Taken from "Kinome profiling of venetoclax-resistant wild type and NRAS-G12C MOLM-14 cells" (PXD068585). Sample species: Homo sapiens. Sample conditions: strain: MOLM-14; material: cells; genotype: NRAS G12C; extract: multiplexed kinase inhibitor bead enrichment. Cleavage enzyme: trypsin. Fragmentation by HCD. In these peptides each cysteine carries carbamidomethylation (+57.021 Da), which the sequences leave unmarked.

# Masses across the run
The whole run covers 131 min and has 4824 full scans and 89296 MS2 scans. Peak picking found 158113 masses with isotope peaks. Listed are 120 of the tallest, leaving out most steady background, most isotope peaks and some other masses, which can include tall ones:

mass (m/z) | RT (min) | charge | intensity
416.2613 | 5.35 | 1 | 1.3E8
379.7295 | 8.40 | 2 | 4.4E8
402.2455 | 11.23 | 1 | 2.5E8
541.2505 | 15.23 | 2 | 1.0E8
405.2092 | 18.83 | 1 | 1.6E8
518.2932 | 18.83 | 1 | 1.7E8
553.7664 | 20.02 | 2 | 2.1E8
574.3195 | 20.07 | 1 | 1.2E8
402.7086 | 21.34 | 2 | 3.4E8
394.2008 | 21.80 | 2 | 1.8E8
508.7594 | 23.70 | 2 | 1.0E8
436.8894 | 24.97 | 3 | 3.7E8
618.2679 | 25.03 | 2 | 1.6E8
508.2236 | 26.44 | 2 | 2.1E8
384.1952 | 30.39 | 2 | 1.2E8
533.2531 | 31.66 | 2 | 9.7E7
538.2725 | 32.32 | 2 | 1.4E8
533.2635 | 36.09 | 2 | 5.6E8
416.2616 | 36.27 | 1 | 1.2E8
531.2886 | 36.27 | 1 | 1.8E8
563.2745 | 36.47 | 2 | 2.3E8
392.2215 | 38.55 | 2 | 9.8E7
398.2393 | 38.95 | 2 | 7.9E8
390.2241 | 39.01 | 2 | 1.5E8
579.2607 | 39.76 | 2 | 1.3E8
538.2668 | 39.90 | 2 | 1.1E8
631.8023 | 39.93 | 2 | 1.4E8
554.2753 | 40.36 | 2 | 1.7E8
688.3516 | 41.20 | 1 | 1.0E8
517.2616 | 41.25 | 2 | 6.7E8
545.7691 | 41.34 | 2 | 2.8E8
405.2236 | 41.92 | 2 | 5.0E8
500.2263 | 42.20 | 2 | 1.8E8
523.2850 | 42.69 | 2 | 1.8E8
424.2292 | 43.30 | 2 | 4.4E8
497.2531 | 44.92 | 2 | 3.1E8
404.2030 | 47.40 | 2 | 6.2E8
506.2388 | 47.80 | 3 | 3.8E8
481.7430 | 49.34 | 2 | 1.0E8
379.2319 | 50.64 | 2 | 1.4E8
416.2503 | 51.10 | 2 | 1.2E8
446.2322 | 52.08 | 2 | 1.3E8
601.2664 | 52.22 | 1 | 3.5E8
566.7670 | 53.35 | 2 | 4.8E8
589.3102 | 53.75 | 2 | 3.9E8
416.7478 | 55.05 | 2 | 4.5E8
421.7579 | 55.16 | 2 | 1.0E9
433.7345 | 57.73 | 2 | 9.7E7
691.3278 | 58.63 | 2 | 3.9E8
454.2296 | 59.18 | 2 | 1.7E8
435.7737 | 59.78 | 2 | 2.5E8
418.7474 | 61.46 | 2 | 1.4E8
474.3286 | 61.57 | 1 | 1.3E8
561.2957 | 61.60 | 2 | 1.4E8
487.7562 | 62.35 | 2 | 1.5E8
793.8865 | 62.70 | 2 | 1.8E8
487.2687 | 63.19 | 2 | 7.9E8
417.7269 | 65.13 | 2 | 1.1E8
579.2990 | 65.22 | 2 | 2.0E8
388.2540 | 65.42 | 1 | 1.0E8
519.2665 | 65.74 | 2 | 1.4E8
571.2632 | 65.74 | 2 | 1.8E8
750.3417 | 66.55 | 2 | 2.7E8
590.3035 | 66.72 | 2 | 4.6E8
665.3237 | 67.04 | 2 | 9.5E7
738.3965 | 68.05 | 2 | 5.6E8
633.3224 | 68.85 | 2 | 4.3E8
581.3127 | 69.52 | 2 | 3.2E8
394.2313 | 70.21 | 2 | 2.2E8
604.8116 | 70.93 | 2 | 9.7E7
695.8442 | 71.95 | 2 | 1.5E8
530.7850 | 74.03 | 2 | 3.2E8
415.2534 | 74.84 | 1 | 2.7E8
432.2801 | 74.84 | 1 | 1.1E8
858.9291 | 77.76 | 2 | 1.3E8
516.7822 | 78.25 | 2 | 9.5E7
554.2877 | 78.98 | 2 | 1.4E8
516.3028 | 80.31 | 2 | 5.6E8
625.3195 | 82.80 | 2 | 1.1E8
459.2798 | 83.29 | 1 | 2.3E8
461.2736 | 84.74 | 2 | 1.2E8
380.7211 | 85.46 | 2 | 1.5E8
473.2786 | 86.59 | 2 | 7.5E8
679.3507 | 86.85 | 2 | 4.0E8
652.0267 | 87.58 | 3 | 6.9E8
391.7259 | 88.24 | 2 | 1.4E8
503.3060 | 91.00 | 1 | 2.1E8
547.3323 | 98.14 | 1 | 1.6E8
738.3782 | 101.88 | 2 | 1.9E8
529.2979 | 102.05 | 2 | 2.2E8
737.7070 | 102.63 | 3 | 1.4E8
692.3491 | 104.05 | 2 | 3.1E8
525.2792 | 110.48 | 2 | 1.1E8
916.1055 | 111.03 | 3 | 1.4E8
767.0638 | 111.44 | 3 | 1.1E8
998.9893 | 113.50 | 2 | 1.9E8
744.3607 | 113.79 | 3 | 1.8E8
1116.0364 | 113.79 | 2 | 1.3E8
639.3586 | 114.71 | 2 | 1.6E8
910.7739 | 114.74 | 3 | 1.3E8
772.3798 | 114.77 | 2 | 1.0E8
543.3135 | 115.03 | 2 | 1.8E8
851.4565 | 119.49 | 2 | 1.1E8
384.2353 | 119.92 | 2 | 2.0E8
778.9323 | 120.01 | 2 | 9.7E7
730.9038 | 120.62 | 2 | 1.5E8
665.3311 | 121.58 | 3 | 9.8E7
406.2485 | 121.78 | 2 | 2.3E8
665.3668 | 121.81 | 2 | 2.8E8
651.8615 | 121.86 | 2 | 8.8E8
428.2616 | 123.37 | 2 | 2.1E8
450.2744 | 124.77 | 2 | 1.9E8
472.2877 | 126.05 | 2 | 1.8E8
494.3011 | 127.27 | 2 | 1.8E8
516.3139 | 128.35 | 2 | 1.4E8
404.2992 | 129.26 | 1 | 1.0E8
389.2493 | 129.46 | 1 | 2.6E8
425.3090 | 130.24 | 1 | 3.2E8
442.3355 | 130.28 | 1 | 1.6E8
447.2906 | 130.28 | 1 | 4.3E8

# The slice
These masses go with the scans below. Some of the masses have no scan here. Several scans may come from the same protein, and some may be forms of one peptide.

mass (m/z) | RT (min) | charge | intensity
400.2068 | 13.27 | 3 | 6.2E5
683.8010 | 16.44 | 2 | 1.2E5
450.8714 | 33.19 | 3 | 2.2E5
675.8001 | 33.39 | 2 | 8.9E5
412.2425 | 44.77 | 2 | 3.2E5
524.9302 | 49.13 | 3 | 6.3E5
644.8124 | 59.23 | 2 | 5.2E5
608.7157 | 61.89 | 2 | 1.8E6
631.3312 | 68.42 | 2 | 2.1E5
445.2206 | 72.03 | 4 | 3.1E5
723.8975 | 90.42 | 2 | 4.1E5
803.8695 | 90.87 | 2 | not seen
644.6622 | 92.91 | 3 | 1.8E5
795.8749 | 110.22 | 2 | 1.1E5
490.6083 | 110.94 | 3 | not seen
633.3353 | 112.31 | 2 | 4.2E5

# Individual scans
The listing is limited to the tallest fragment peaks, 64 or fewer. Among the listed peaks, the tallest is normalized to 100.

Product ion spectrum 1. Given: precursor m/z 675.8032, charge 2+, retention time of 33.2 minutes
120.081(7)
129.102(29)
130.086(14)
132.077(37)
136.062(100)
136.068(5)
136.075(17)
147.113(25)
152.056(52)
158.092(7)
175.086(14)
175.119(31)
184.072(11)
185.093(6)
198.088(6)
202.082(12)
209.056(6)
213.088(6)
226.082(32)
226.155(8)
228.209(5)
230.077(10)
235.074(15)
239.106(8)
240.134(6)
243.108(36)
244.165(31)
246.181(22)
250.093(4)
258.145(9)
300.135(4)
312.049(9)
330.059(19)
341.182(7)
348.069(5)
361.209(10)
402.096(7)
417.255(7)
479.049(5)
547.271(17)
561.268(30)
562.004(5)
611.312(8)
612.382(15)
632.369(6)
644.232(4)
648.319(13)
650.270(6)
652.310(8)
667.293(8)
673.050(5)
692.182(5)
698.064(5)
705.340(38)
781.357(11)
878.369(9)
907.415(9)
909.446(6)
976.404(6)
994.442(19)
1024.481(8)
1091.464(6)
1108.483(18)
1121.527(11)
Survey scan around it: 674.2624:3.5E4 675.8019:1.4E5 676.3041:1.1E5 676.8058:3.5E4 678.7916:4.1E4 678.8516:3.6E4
Top candidate: NDPDKEYNMPK
Confidence: 99%
Could also be: n/a
Protein: Exocyst complex component 7 (EXOC7, Q9UPT5)
Annotation: y1 (147.11); y2 (244.17); y5 (652.31); y6 (781.36); y7 (909.45); y8 (1024.48); y9 (1121.53); y9++ (561.27); b2 (230.08); b8 (976.40); y1-H2O (129.10); y1-NH3 (130.09); y2-H2O (226.16); a2 (202.08); prec-NH3++ (667.29); int PDK (341.18); imm. Y (136.08)

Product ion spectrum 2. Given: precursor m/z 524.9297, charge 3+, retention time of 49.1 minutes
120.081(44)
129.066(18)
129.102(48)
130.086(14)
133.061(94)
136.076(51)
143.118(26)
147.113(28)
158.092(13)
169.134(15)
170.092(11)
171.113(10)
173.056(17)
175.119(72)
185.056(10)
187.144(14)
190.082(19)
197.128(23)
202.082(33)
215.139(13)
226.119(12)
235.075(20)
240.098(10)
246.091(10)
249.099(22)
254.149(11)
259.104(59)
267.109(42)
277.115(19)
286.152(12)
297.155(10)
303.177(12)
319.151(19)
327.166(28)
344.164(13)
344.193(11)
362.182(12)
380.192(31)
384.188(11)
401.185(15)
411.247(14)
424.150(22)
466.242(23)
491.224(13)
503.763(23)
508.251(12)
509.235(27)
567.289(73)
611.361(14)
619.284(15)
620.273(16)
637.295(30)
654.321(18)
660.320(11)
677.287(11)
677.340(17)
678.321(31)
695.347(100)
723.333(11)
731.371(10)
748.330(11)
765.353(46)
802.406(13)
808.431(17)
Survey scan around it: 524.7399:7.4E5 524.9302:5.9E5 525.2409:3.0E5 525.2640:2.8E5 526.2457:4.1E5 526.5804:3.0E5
Top candidate: EHIEQQIQTYQR
Confidence: 99%
Could also be: n/a
Protein: Exocyst complex component 7 (EXOC7, Q9UPT5)
Annotation: y1 (175.12); y2 (303.18); y3 (466.24); y4 (567.29); y5 (695.35); y6 (808.43); b2 (267.11); b3 (380.19); b4 (509.24); b5 (637.30); b5++ (319.15); b6 (765.35); y1-NH3 (158.09); y2-NH3 (286.15); y5-H2O (677.34); y5-NH3 (678.32); b2-H2O (249.10); b3-H2O (362.18); b4-H2O (491.22); b5-H2O (619.28); b5-NH3 (620.27); b6-NH3 (748.33); int HIEQ (508.25); imm. Y (136.08)

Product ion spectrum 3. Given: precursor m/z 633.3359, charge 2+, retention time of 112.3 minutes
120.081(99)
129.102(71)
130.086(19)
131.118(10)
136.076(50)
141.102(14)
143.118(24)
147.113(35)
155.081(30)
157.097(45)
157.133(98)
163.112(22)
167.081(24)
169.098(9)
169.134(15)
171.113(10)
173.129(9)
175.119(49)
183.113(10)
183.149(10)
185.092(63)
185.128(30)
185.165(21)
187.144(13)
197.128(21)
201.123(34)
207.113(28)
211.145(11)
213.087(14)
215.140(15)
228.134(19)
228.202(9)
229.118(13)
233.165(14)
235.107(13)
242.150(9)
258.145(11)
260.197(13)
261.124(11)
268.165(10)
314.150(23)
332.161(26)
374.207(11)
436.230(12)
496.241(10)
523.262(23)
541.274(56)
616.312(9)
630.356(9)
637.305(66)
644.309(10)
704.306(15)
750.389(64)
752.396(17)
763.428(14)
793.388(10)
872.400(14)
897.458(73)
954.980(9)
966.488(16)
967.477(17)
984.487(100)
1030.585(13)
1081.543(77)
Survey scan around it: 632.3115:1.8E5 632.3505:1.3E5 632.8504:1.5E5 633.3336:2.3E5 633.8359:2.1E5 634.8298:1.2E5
Top candidate: AIPSFLNSFNR
Confidence: 99%
Could also be: n/a
Protein: Unhealthy ribosome biogenesis protein 2 homolog (URB2, Q14146)
Annotation: y1 (175.12); y3 (436.23); y4 (523.26); y5 (637.31); y6 (750.39); y7 (897.46); y8 (984.49); y9 (1081.54); y9++ (541.27); b2 (185.13); y8-H2O (966.49); a2 (157.13); int PS-CO (157.10); int PS-H2O (167.08); int IP-CO (183.15); int PS (185.09); int SF-CO (207.11); int IP (211.15); int LN (228.13); int SF (235.11); int PSF-H2O (314.15); int PSF (332.16); imm. F (120.08)

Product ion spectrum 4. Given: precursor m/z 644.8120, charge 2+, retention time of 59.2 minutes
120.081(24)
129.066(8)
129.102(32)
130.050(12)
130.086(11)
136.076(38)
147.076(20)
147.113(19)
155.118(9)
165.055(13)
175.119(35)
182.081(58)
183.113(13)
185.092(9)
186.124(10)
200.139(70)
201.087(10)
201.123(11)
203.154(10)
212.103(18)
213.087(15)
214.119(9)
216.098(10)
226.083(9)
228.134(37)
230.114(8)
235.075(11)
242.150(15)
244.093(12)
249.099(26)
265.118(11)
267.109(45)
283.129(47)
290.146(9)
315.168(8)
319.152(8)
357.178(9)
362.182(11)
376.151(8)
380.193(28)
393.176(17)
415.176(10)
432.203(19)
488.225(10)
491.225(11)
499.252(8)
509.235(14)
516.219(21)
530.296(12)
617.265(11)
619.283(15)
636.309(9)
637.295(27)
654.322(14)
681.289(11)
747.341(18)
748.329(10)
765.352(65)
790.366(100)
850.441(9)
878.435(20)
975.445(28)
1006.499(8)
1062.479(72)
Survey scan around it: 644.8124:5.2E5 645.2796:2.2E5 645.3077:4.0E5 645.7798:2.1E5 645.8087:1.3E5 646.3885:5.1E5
Relative to scan 2, the neutral mass is about 284.16 Da lighter. Shared peaks include scan 2's b2, b3, b4, b5, b5++ and b6. Shifted by that mass: scan 2's y3 to 182.08 (y1 here), y4 to 283.13 (y2 here).
Top candidate: EHIEQQIQTY
Confidence: 99%
Could also be: n/a
Protein: Exocyst complex component 7 (EXOC7, Q9UPT5)
Annotation: y1 (182.08); y2 (283.13); b2 (267.11); b3 (380.19); b4 (509.24); b5 (637.30); b5++ (319.15); b6 (765.35); b7 (878.44); b8 (1006.50); y2-H2O (265.12); y3-H2O (393.18); b2-H2O (249.10); b3-H2O (362.18); b4-H2O (491.23); b5-H2O (619.28); b6-H2O (747.34); b6-NH3 (748.33); a7 (850.44); int IEQQ (499.25); imm. Y (136.08)

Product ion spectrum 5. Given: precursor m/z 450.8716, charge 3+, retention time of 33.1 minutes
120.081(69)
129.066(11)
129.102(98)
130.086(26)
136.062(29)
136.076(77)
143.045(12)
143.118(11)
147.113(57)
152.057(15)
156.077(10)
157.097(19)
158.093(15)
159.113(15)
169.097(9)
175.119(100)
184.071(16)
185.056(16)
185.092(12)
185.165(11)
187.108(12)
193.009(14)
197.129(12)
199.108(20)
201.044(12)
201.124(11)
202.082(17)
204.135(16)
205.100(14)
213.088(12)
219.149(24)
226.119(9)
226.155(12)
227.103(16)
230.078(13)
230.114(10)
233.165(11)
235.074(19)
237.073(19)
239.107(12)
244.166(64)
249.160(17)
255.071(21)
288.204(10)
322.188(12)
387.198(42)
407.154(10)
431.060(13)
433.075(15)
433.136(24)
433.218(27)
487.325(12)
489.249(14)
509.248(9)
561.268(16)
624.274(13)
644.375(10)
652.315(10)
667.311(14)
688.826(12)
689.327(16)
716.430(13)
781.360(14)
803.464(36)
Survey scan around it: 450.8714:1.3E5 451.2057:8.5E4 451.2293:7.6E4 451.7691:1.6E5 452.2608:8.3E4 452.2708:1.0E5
The same neutral mass as scan 1, in a different charge state and at about the same time. Shared peaks include that scan's b2, y1, y2, y5, y6 and y9++.
Top candidate: NDPDKEYNMPK
Confidence: 99%
Could also be: n/a
Protein: Exocyst complex component 7 (EXOC7, Q9UPT5)
Annotation: y1 (147.11); y2 (244.17); y4 (489.25); y5 (652.32); y6 (781.36); y9++ (561.27); b2 (230.08); y1-H2O (129.10); y1-NH3 (130.09); y2-H2O (226.16); a2 (202.08); int EYN (407.15); imm. Y (136.08)

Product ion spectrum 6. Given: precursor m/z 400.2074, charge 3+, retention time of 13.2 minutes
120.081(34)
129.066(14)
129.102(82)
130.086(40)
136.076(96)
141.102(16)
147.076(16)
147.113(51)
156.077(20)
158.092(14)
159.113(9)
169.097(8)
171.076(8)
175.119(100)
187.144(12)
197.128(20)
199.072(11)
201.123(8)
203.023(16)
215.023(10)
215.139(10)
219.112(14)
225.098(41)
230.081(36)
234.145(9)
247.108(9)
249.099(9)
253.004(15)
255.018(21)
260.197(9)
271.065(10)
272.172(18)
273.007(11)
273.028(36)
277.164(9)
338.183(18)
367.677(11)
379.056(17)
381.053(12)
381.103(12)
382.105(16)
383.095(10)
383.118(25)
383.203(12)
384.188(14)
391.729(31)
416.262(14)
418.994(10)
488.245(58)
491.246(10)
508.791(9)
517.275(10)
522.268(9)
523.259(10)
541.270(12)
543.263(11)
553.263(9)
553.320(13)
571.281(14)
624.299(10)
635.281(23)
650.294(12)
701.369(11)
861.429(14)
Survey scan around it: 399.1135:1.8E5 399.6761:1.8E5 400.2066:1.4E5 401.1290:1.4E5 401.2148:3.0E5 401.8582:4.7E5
Top candidate: ISHLQEEQSK
Confidence: 90%
Could also be: n/a
Protein: Unhealthy ribosome biogenesis protein 2 homolog (URB2, Q14146)
Annotation: y1 (147.11); y2 (234.15); y4 (491.25); y7 (861.43); y9++ (543.26); b2 (201.12); b3 (338.18); y1-H2O (129.10); y1-NH3 (130.09)

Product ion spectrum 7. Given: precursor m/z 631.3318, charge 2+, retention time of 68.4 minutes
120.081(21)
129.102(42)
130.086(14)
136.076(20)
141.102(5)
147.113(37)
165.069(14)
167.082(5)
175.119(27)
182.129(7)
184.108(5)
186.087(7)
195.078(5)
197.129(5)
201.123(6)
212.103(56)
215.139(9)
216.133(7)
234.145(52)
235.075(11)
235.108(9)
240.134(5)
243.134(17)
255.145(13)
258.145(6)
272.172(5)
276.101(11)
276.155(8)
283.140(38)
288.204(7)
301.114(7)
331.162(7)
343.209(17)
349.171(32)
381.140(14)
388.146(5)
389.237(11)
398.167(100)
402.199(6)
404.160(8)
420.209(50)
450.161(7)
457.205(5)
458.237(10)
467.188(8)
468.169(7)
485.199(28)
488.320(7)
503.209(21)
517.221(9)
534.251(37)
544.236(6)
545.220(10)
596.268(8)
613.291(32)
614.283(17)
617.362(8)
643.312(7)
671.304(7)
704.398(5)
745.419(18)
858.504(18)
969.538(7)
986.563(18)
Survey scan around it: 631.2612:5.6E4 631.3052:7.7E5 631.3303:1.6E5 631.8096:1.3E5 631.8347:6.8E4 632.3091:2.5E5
Top candidate: M[+15.9949]QQLQESLLR
Confidence: 90%
Could also be: n/a
Protein: Sestrin-2 (SESN2, P58004)
Annotation: y1 (175.12); y2 (288.20); y4 (488.32); y5 (617.36); y6 (745.42); y7 (858.50); y8 (986.56); b2 (276.10); b3 (404.16); y8-NH3 (969.54); b2-CH4SO (212.10)

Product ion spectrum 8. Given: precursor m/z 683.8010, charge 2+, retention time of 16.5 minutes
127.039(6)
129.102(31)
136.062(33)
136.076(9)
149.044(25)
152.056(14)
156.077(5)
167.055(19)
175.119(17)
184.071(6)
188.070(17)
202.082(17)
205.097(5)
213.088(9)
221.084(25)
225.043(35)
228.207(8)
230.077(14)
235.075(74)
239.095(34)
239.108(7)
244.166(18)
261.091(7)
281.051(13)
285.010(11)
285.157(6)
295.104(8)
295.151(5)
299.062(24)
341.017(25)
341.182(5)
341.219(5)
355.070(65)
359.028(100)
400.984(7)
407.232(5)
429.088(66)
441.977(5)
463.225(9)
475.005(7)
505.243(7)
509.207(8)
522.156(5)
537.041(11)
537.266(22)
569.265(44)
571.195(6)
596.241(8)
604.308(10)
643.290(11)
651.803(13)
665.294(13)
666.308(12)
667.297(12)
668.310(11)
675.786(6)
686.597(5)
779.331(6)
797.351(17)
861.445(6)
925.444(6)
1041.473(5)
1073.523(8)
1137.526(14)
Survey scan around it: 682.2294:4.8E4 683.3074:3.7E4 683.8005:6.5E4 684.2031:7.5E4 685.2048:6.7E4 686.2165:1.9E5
Relative to scan 5, the neutral mass is about 15.99 Da heavier. Shared peaks include scan 5's b2 and y2. Shifted by that mass, divided by the ion's charge: scan 5's y4 to 505.24, y5 to 668.31, y6 to 797.35, y9++ to 569.27.
Top candidate: NDPDKEYNM[+15.9949]PK
Confidence: 99%
Could also be: n/a
Protein: Exocyst complex component 7 (EXOC7, Q9UPT5)
Annotation: y2 (244.17); y4 (505.24); y5 (668.31); y6 (797.35); y7 (925.44); y7++ (463.23); y9 (1137.53); y9++ (569.27); b2 (230.08); y1-H2O (129.10); y5-CH4SO (604.31); y7-CH4SO (861.45); y9-CH4SO (1073.52); y9-CH4SO++ (537.27); a2 (202.08); prec-CH4SO++ (651.80); imm. Y (136.08)

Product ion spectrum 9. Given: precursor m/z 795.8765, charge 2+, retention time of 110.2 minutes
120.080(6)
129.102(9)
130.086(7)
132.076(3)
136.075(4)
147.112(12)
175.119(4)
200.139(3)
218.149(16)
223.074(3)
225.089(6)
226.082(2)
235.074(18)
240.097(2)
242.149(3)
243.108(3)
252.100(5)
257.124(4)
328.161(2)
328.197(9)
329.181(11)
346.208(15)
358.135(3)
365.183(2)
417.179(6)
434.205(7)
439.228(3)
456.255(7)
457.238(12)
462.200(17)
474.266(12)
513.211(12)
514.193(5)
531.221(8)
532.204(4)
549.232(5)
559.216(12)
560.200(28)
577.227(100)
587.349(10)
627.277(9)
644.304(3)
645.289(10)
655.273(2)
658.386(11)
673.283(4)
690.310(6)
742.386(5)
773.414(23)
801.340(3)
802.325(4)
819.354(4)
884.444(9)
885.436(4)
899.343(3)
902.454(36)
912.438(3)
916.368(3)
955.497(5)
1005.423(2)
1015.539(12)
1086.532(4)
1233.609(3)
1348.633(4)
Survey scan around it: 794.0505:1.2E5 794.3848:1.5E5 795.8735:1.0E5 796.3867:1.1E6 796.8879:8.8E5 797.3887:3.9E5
Top candidate: NQDFMNVYYQIR
Confidence: 90%
Could also be: n/a
Protein: Exocyst complex component 7 (EXOC7, Q9UPT5)
Annotation: y1 (175.12); y5 (742.39); y7 (955.50); y8 (1086.53); y9 (1233.61); y10 (1348.63); b2 (243.11); b3 (358.14); b2-NH3 (226.08); imm. F (120.08); imm. Y (136.08)

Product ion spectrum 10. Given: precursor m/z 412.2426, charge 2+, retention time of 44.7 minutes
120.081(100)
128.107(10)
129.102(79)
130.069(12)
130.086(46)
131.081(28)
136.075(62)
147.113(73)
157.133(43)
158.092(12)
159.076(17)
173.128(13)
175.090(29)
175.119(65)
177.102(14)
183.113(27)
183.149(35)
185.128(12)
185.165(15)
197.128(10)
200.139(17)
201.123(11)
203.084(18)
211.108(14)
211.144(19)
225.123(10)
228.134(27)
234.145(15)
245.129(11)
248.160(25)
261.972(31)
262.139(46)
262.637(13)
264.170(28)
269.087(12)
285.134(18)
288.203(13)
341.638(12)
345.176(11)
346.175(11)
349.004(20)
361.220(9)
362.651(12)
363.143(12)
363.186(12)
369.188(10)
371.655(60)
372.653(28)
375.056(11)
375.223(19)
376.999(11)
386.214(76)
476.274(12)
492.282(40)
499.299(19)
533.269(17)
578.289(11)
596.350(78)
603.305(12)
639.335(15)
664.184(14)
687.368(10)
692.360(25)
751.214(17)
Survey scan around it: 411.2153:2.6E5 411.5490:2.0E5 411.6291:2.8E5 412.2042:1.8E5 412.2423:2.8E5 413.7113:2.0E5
Top candidate: no peptide assigned

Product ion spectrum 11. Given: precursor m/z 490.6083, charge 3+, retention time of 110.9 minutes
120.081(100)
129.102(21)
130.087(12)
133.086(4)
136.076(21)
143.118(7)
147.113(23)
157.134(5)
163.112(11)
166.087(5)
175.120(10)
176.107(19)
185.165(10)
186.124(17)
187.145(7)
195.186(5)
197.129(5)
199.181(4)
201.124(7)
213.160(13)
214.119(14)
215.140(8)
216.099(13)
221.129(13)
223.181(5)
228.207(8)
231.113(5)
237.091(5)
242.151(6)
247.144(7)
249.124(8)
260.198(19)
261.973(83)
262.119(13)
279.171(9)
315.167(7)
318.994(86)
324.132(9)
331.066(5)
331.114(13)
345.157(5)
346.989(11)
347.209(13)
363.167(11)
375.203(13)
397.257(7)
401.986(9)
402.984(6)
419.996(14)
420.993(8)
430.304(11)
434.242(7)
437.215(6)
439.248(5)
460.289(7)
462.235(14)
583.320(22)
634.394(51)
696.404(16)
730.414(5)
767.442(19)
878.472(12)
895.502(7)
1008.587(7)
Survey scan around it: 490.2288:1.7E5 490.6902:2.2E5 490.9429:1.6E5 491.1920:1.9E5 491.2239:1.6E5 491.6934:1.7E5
Top candidate: FTNVIQALGEHLK
Confidence: 99%
Could also be: n/a
Protein: Cyclin-C (CCNC, P24863)
Annotation: y1 (147.11); y2 (260.20); y3 (397.26); y5 (583.32); y6 (696.40); y7 (767.44); y8 (895.50); y9 (1008.59); b2 (249.12); b3 (363.17); b4 (462.24); y1-H2O (129.10); y1-NH3 (130.09); y8-NH3 (878.47); y8-H2O++ (439.25); b2-H2O (231.11); b3-H2O (345.16); a2 (221.13); a4 (434.24); int ALG (242.15); int TNV (315.17); int GEH (324.13); int LGEH (437.22); imm. F (120.08)

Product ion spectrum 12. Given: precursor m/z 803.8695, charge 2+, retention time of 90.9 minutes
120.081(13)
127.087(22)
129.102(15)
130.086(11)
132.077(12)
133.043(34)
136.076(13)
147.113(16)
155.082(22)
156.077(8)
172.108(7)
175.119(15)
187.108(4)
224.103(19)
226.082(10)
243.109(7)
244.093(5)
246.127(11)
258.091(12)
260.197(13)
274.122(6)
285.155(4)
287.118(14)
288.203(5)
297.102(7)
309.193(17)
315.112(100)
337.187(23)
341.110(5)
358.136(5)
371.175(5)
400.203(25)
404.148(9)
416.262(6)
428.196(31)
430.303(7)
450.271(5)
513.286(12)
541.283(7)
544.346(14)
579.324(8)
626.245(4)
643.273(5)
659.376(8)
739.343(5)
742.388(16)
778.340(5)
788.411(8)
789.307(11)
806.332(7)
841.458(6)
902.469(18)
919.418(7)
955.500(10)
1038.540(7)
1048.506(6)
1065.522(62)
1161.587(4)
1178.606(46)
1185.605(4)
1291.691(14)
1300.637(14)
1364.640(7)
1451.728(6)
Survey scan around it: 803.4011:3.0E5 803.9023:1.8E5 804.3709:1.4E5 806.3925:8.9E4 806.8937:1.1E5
Against scan 9, the neutral mass is about 15.99 Da heavier. The peaks in common include that scan's b2, b3, y1, y5 and y7. Shifted by that mass: that scan's y10 to 1364.64.
Top candidate: NQDFM[+15.9949]NVYYQIR
Confidence: 90%
Could also be: n/a
Protein: Exocyst complex component 7 (EXOC7, Q9UPT5)
Annotation: y1 (175.12); y2 (288.20); y3 (416.26); y4 (579.32); y5 (742.39); y6 (841.46); y7 (955.50); y10 (1364.64); b2 (243.11); b3 (358.14); y8-CH4SO (1038.54); y9-CH4SO (1185.61); y10-CH4SO (1300.64); b2-NH3 (226.08); b3-NH3 (341.11); imm. F (120.08); imm. Y (136.08)
Likely co-fragmented peptide: GPCIIYNEDNGIIK/2 at m/z 803.40, with y1 (147.11); b2 (155.08); y2 (260.20); b3 (315.11); b4 (428.20); y4 (430.30); b5 (541.28); y5 (544.35); y6 (659.38); y7 (788.41); y9 (1065.52); y10 (1178.61); y11 (1291.69); y12 (1451.73)

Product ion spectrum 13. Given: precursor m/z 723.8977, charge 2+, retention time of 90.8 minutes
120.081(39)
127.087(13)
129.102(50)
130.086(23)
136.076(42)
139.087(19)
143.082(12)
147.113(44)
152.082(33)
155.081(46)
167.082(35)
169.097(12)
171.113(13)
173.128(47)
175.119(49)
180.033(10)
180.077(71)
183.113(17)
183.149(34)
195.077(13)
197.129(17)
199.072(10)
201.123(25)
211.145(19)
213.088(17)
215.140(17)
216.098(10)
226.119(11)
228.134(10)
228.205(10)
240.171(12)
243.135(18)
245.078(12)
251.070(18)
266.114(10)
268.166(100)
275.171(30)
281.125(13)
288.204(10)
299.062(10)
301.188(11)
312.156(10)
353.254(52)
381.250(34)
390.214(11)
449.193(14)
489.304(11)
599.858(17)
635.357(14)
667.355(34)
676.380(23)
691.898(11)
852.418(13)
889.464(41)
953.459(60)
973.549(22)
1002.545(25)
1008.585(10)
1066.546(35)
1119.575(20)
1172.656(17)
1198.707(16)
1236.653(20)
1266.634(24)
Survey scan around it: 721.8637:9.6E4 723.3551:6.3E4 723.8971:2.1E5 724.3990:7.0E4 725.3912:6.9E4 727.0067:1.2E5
Top candidate: LPGLITSM[+15.9949]ETIGAK
Confidence: 99%
Could also be: n/a
Protein: Exocyst complex component 7 (EXOC7, Q9UPT5)
Annotation: y1 (147.11); y3 (275.17); y5 (489.30); y8 (852.42); y9 (953.46); y10 (1066.55); y12 (1236.65); y13++ (667.36); b2 (211.15); b3 (268.17); b4 (381.25); y1-H2O (129.10); y1-NH3 (130.09); y2-NH3 (201.12); y9-CH4SO (889.46); y10-CH4SO (1002.55); y12-CH4SO (1172.66); y13-CH4SO++ (635.36); a2 (183.15); a3 (240.17); a4 (353.25); prec-CH4SO++ (691.90)

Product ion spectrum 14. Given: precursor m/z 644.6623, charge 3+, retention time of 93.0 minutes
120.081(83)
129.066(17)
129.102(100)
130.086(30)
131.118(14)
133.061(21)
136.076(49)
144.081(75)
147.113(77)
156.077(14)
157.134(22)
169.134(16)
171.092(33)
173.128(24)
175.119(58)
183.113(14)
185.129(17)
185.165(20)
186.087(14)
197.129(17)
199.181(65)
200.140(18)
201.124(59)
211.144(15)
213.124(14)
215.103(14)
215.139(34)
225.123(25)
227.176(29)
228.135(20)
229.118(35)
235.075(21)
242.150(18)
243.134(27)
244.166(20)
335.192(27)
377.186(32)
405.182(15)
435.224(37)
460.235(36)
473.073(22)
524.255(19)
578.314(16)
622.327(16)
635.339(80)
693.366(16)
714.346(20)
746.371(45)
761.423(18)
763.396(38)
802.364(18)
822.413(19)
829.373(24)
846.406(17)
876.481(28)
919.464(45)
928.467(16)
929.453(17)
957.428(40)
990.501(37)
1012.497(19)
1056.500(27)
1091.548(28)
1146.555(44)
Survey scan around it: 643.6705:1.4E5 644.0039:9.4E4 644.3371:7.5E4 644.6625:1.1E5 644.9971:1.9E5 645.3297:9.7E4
Top candidate: [-17.0265]-QTKPEFDQVLQGTAASTK
Confidence: 99%
Could also be: n/a
Protein: Exocyst complex component 7 (EXOC7, Q9UPT5)
Annotation: y1 (147.11); y3 (335.19); y6 (578.31); y7 (635.34); y8 (763.40); y9 (876.48); b6 (714.35); b7 (829.37); b8 (957.43); b9 (1056.50); y1-H2O (129.10); y1-NH3 (130.09); y8-NH3 (746.37); imm. F (120.08)

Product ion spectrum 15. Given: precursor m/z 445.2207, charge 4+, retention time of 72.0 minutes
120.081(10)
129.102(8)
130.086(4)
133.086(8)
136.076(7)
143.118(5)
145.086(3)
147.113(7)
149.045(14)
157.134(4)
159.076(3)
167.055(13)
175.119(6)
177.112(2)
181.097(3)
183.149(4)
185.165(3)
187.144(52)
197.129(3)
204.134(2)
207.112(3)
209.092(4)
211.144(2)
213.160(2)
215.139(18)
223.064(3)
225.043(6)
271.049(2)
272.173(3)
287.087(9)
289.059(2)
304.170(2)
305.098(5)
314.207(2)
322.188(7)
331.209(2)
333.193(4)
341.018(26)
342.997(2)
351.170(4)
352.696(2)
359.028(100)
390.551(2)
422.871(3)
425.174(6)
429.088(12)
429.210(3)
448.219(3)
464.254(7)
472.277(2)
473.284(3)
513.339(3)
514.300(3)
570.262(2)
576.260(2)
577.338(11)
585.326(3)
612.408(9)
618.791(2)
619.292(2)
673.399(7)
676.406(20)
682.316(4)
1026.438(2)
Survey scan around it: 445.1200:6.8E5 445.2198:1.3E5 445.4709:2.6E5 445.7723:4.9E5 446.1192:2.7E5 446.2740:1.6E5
Top candidate: GGSNLIPLEGHEHDFR
Confidence: 90%
Could also be: n/a
Protein: a variant or close relative of Exocyst complex component 7 (EXOC7, Q9UPT5)
Annotation: y1 (175.12); y2 (322.19); y8 (1026.44); y9++ (570.26); y10++ (618.79); b5 (429.21); imm. F (120.08); y10++ 13C (619.29)
Likely co-fragmented peptide: TLVLLM[+15.9949]GK/2 at m/z 445.77, with y1 (147.11); y2 (204.13); b2 (215.14); b3 (314.21); y3 (351.17); y4 (464.25); y5 (577.34); y6 (676.41)

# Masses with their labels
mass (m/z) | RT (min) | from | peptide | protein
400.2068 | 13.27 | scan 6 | ISHLQEEQSK | URB2
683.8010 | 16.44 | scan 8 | NDPDKEYNM[+15.9949]PK | EXOC7
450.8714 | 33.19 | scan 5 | NDPDKEYNMPK | EXOC7
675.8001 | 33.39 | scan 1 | NDPDKEYNMPK | EXOC7
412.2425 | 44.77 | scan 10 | unknown | -
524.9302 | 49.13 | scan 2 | EHIEQQIQTYQR | EXOC7
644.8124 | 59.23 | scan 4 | EHIEQQIQTY | EXOC7
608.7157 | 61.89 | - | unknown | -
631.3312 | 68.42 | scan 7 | M[+15.9949]QQLQESLLR | SESN2
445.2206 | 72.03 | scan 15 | GGSNLIPLEGHEHDFR | a variant or close relative of EXOC7
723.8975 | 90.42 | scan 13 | LPGLITSM[+15.9949]ETIGAK | EXOC7
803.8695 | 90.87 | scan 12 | NQDFM[+15.9949]NVYYQIR | EXOC7
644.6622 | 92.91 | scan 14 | [-17.0265]-QTKPEFDQVLQGTAASTK | EXOC7
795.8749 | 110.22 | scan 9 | NQDFMNVYYQIR | EXOC7
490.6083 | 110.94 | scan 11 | FTNVIQALGEHLK | CCNC
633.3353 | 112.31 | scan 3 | AIPSFLNSFNR | URB2

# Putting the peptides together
- Scans 1, 2, 4, 5, 8, 9, 12, 13, 14 and 15: 7 peptides of Exocyst complex component 7 (EXOC7, Q9UPT5) or of its close relatives.
- Scans 3 and 6: 2 peptides of Unhealthy ribosome biogenesis protein 2 homolog (URB2, Q14146). These scans cover residues 337-346 and 1388-1398 of its 1524 residues.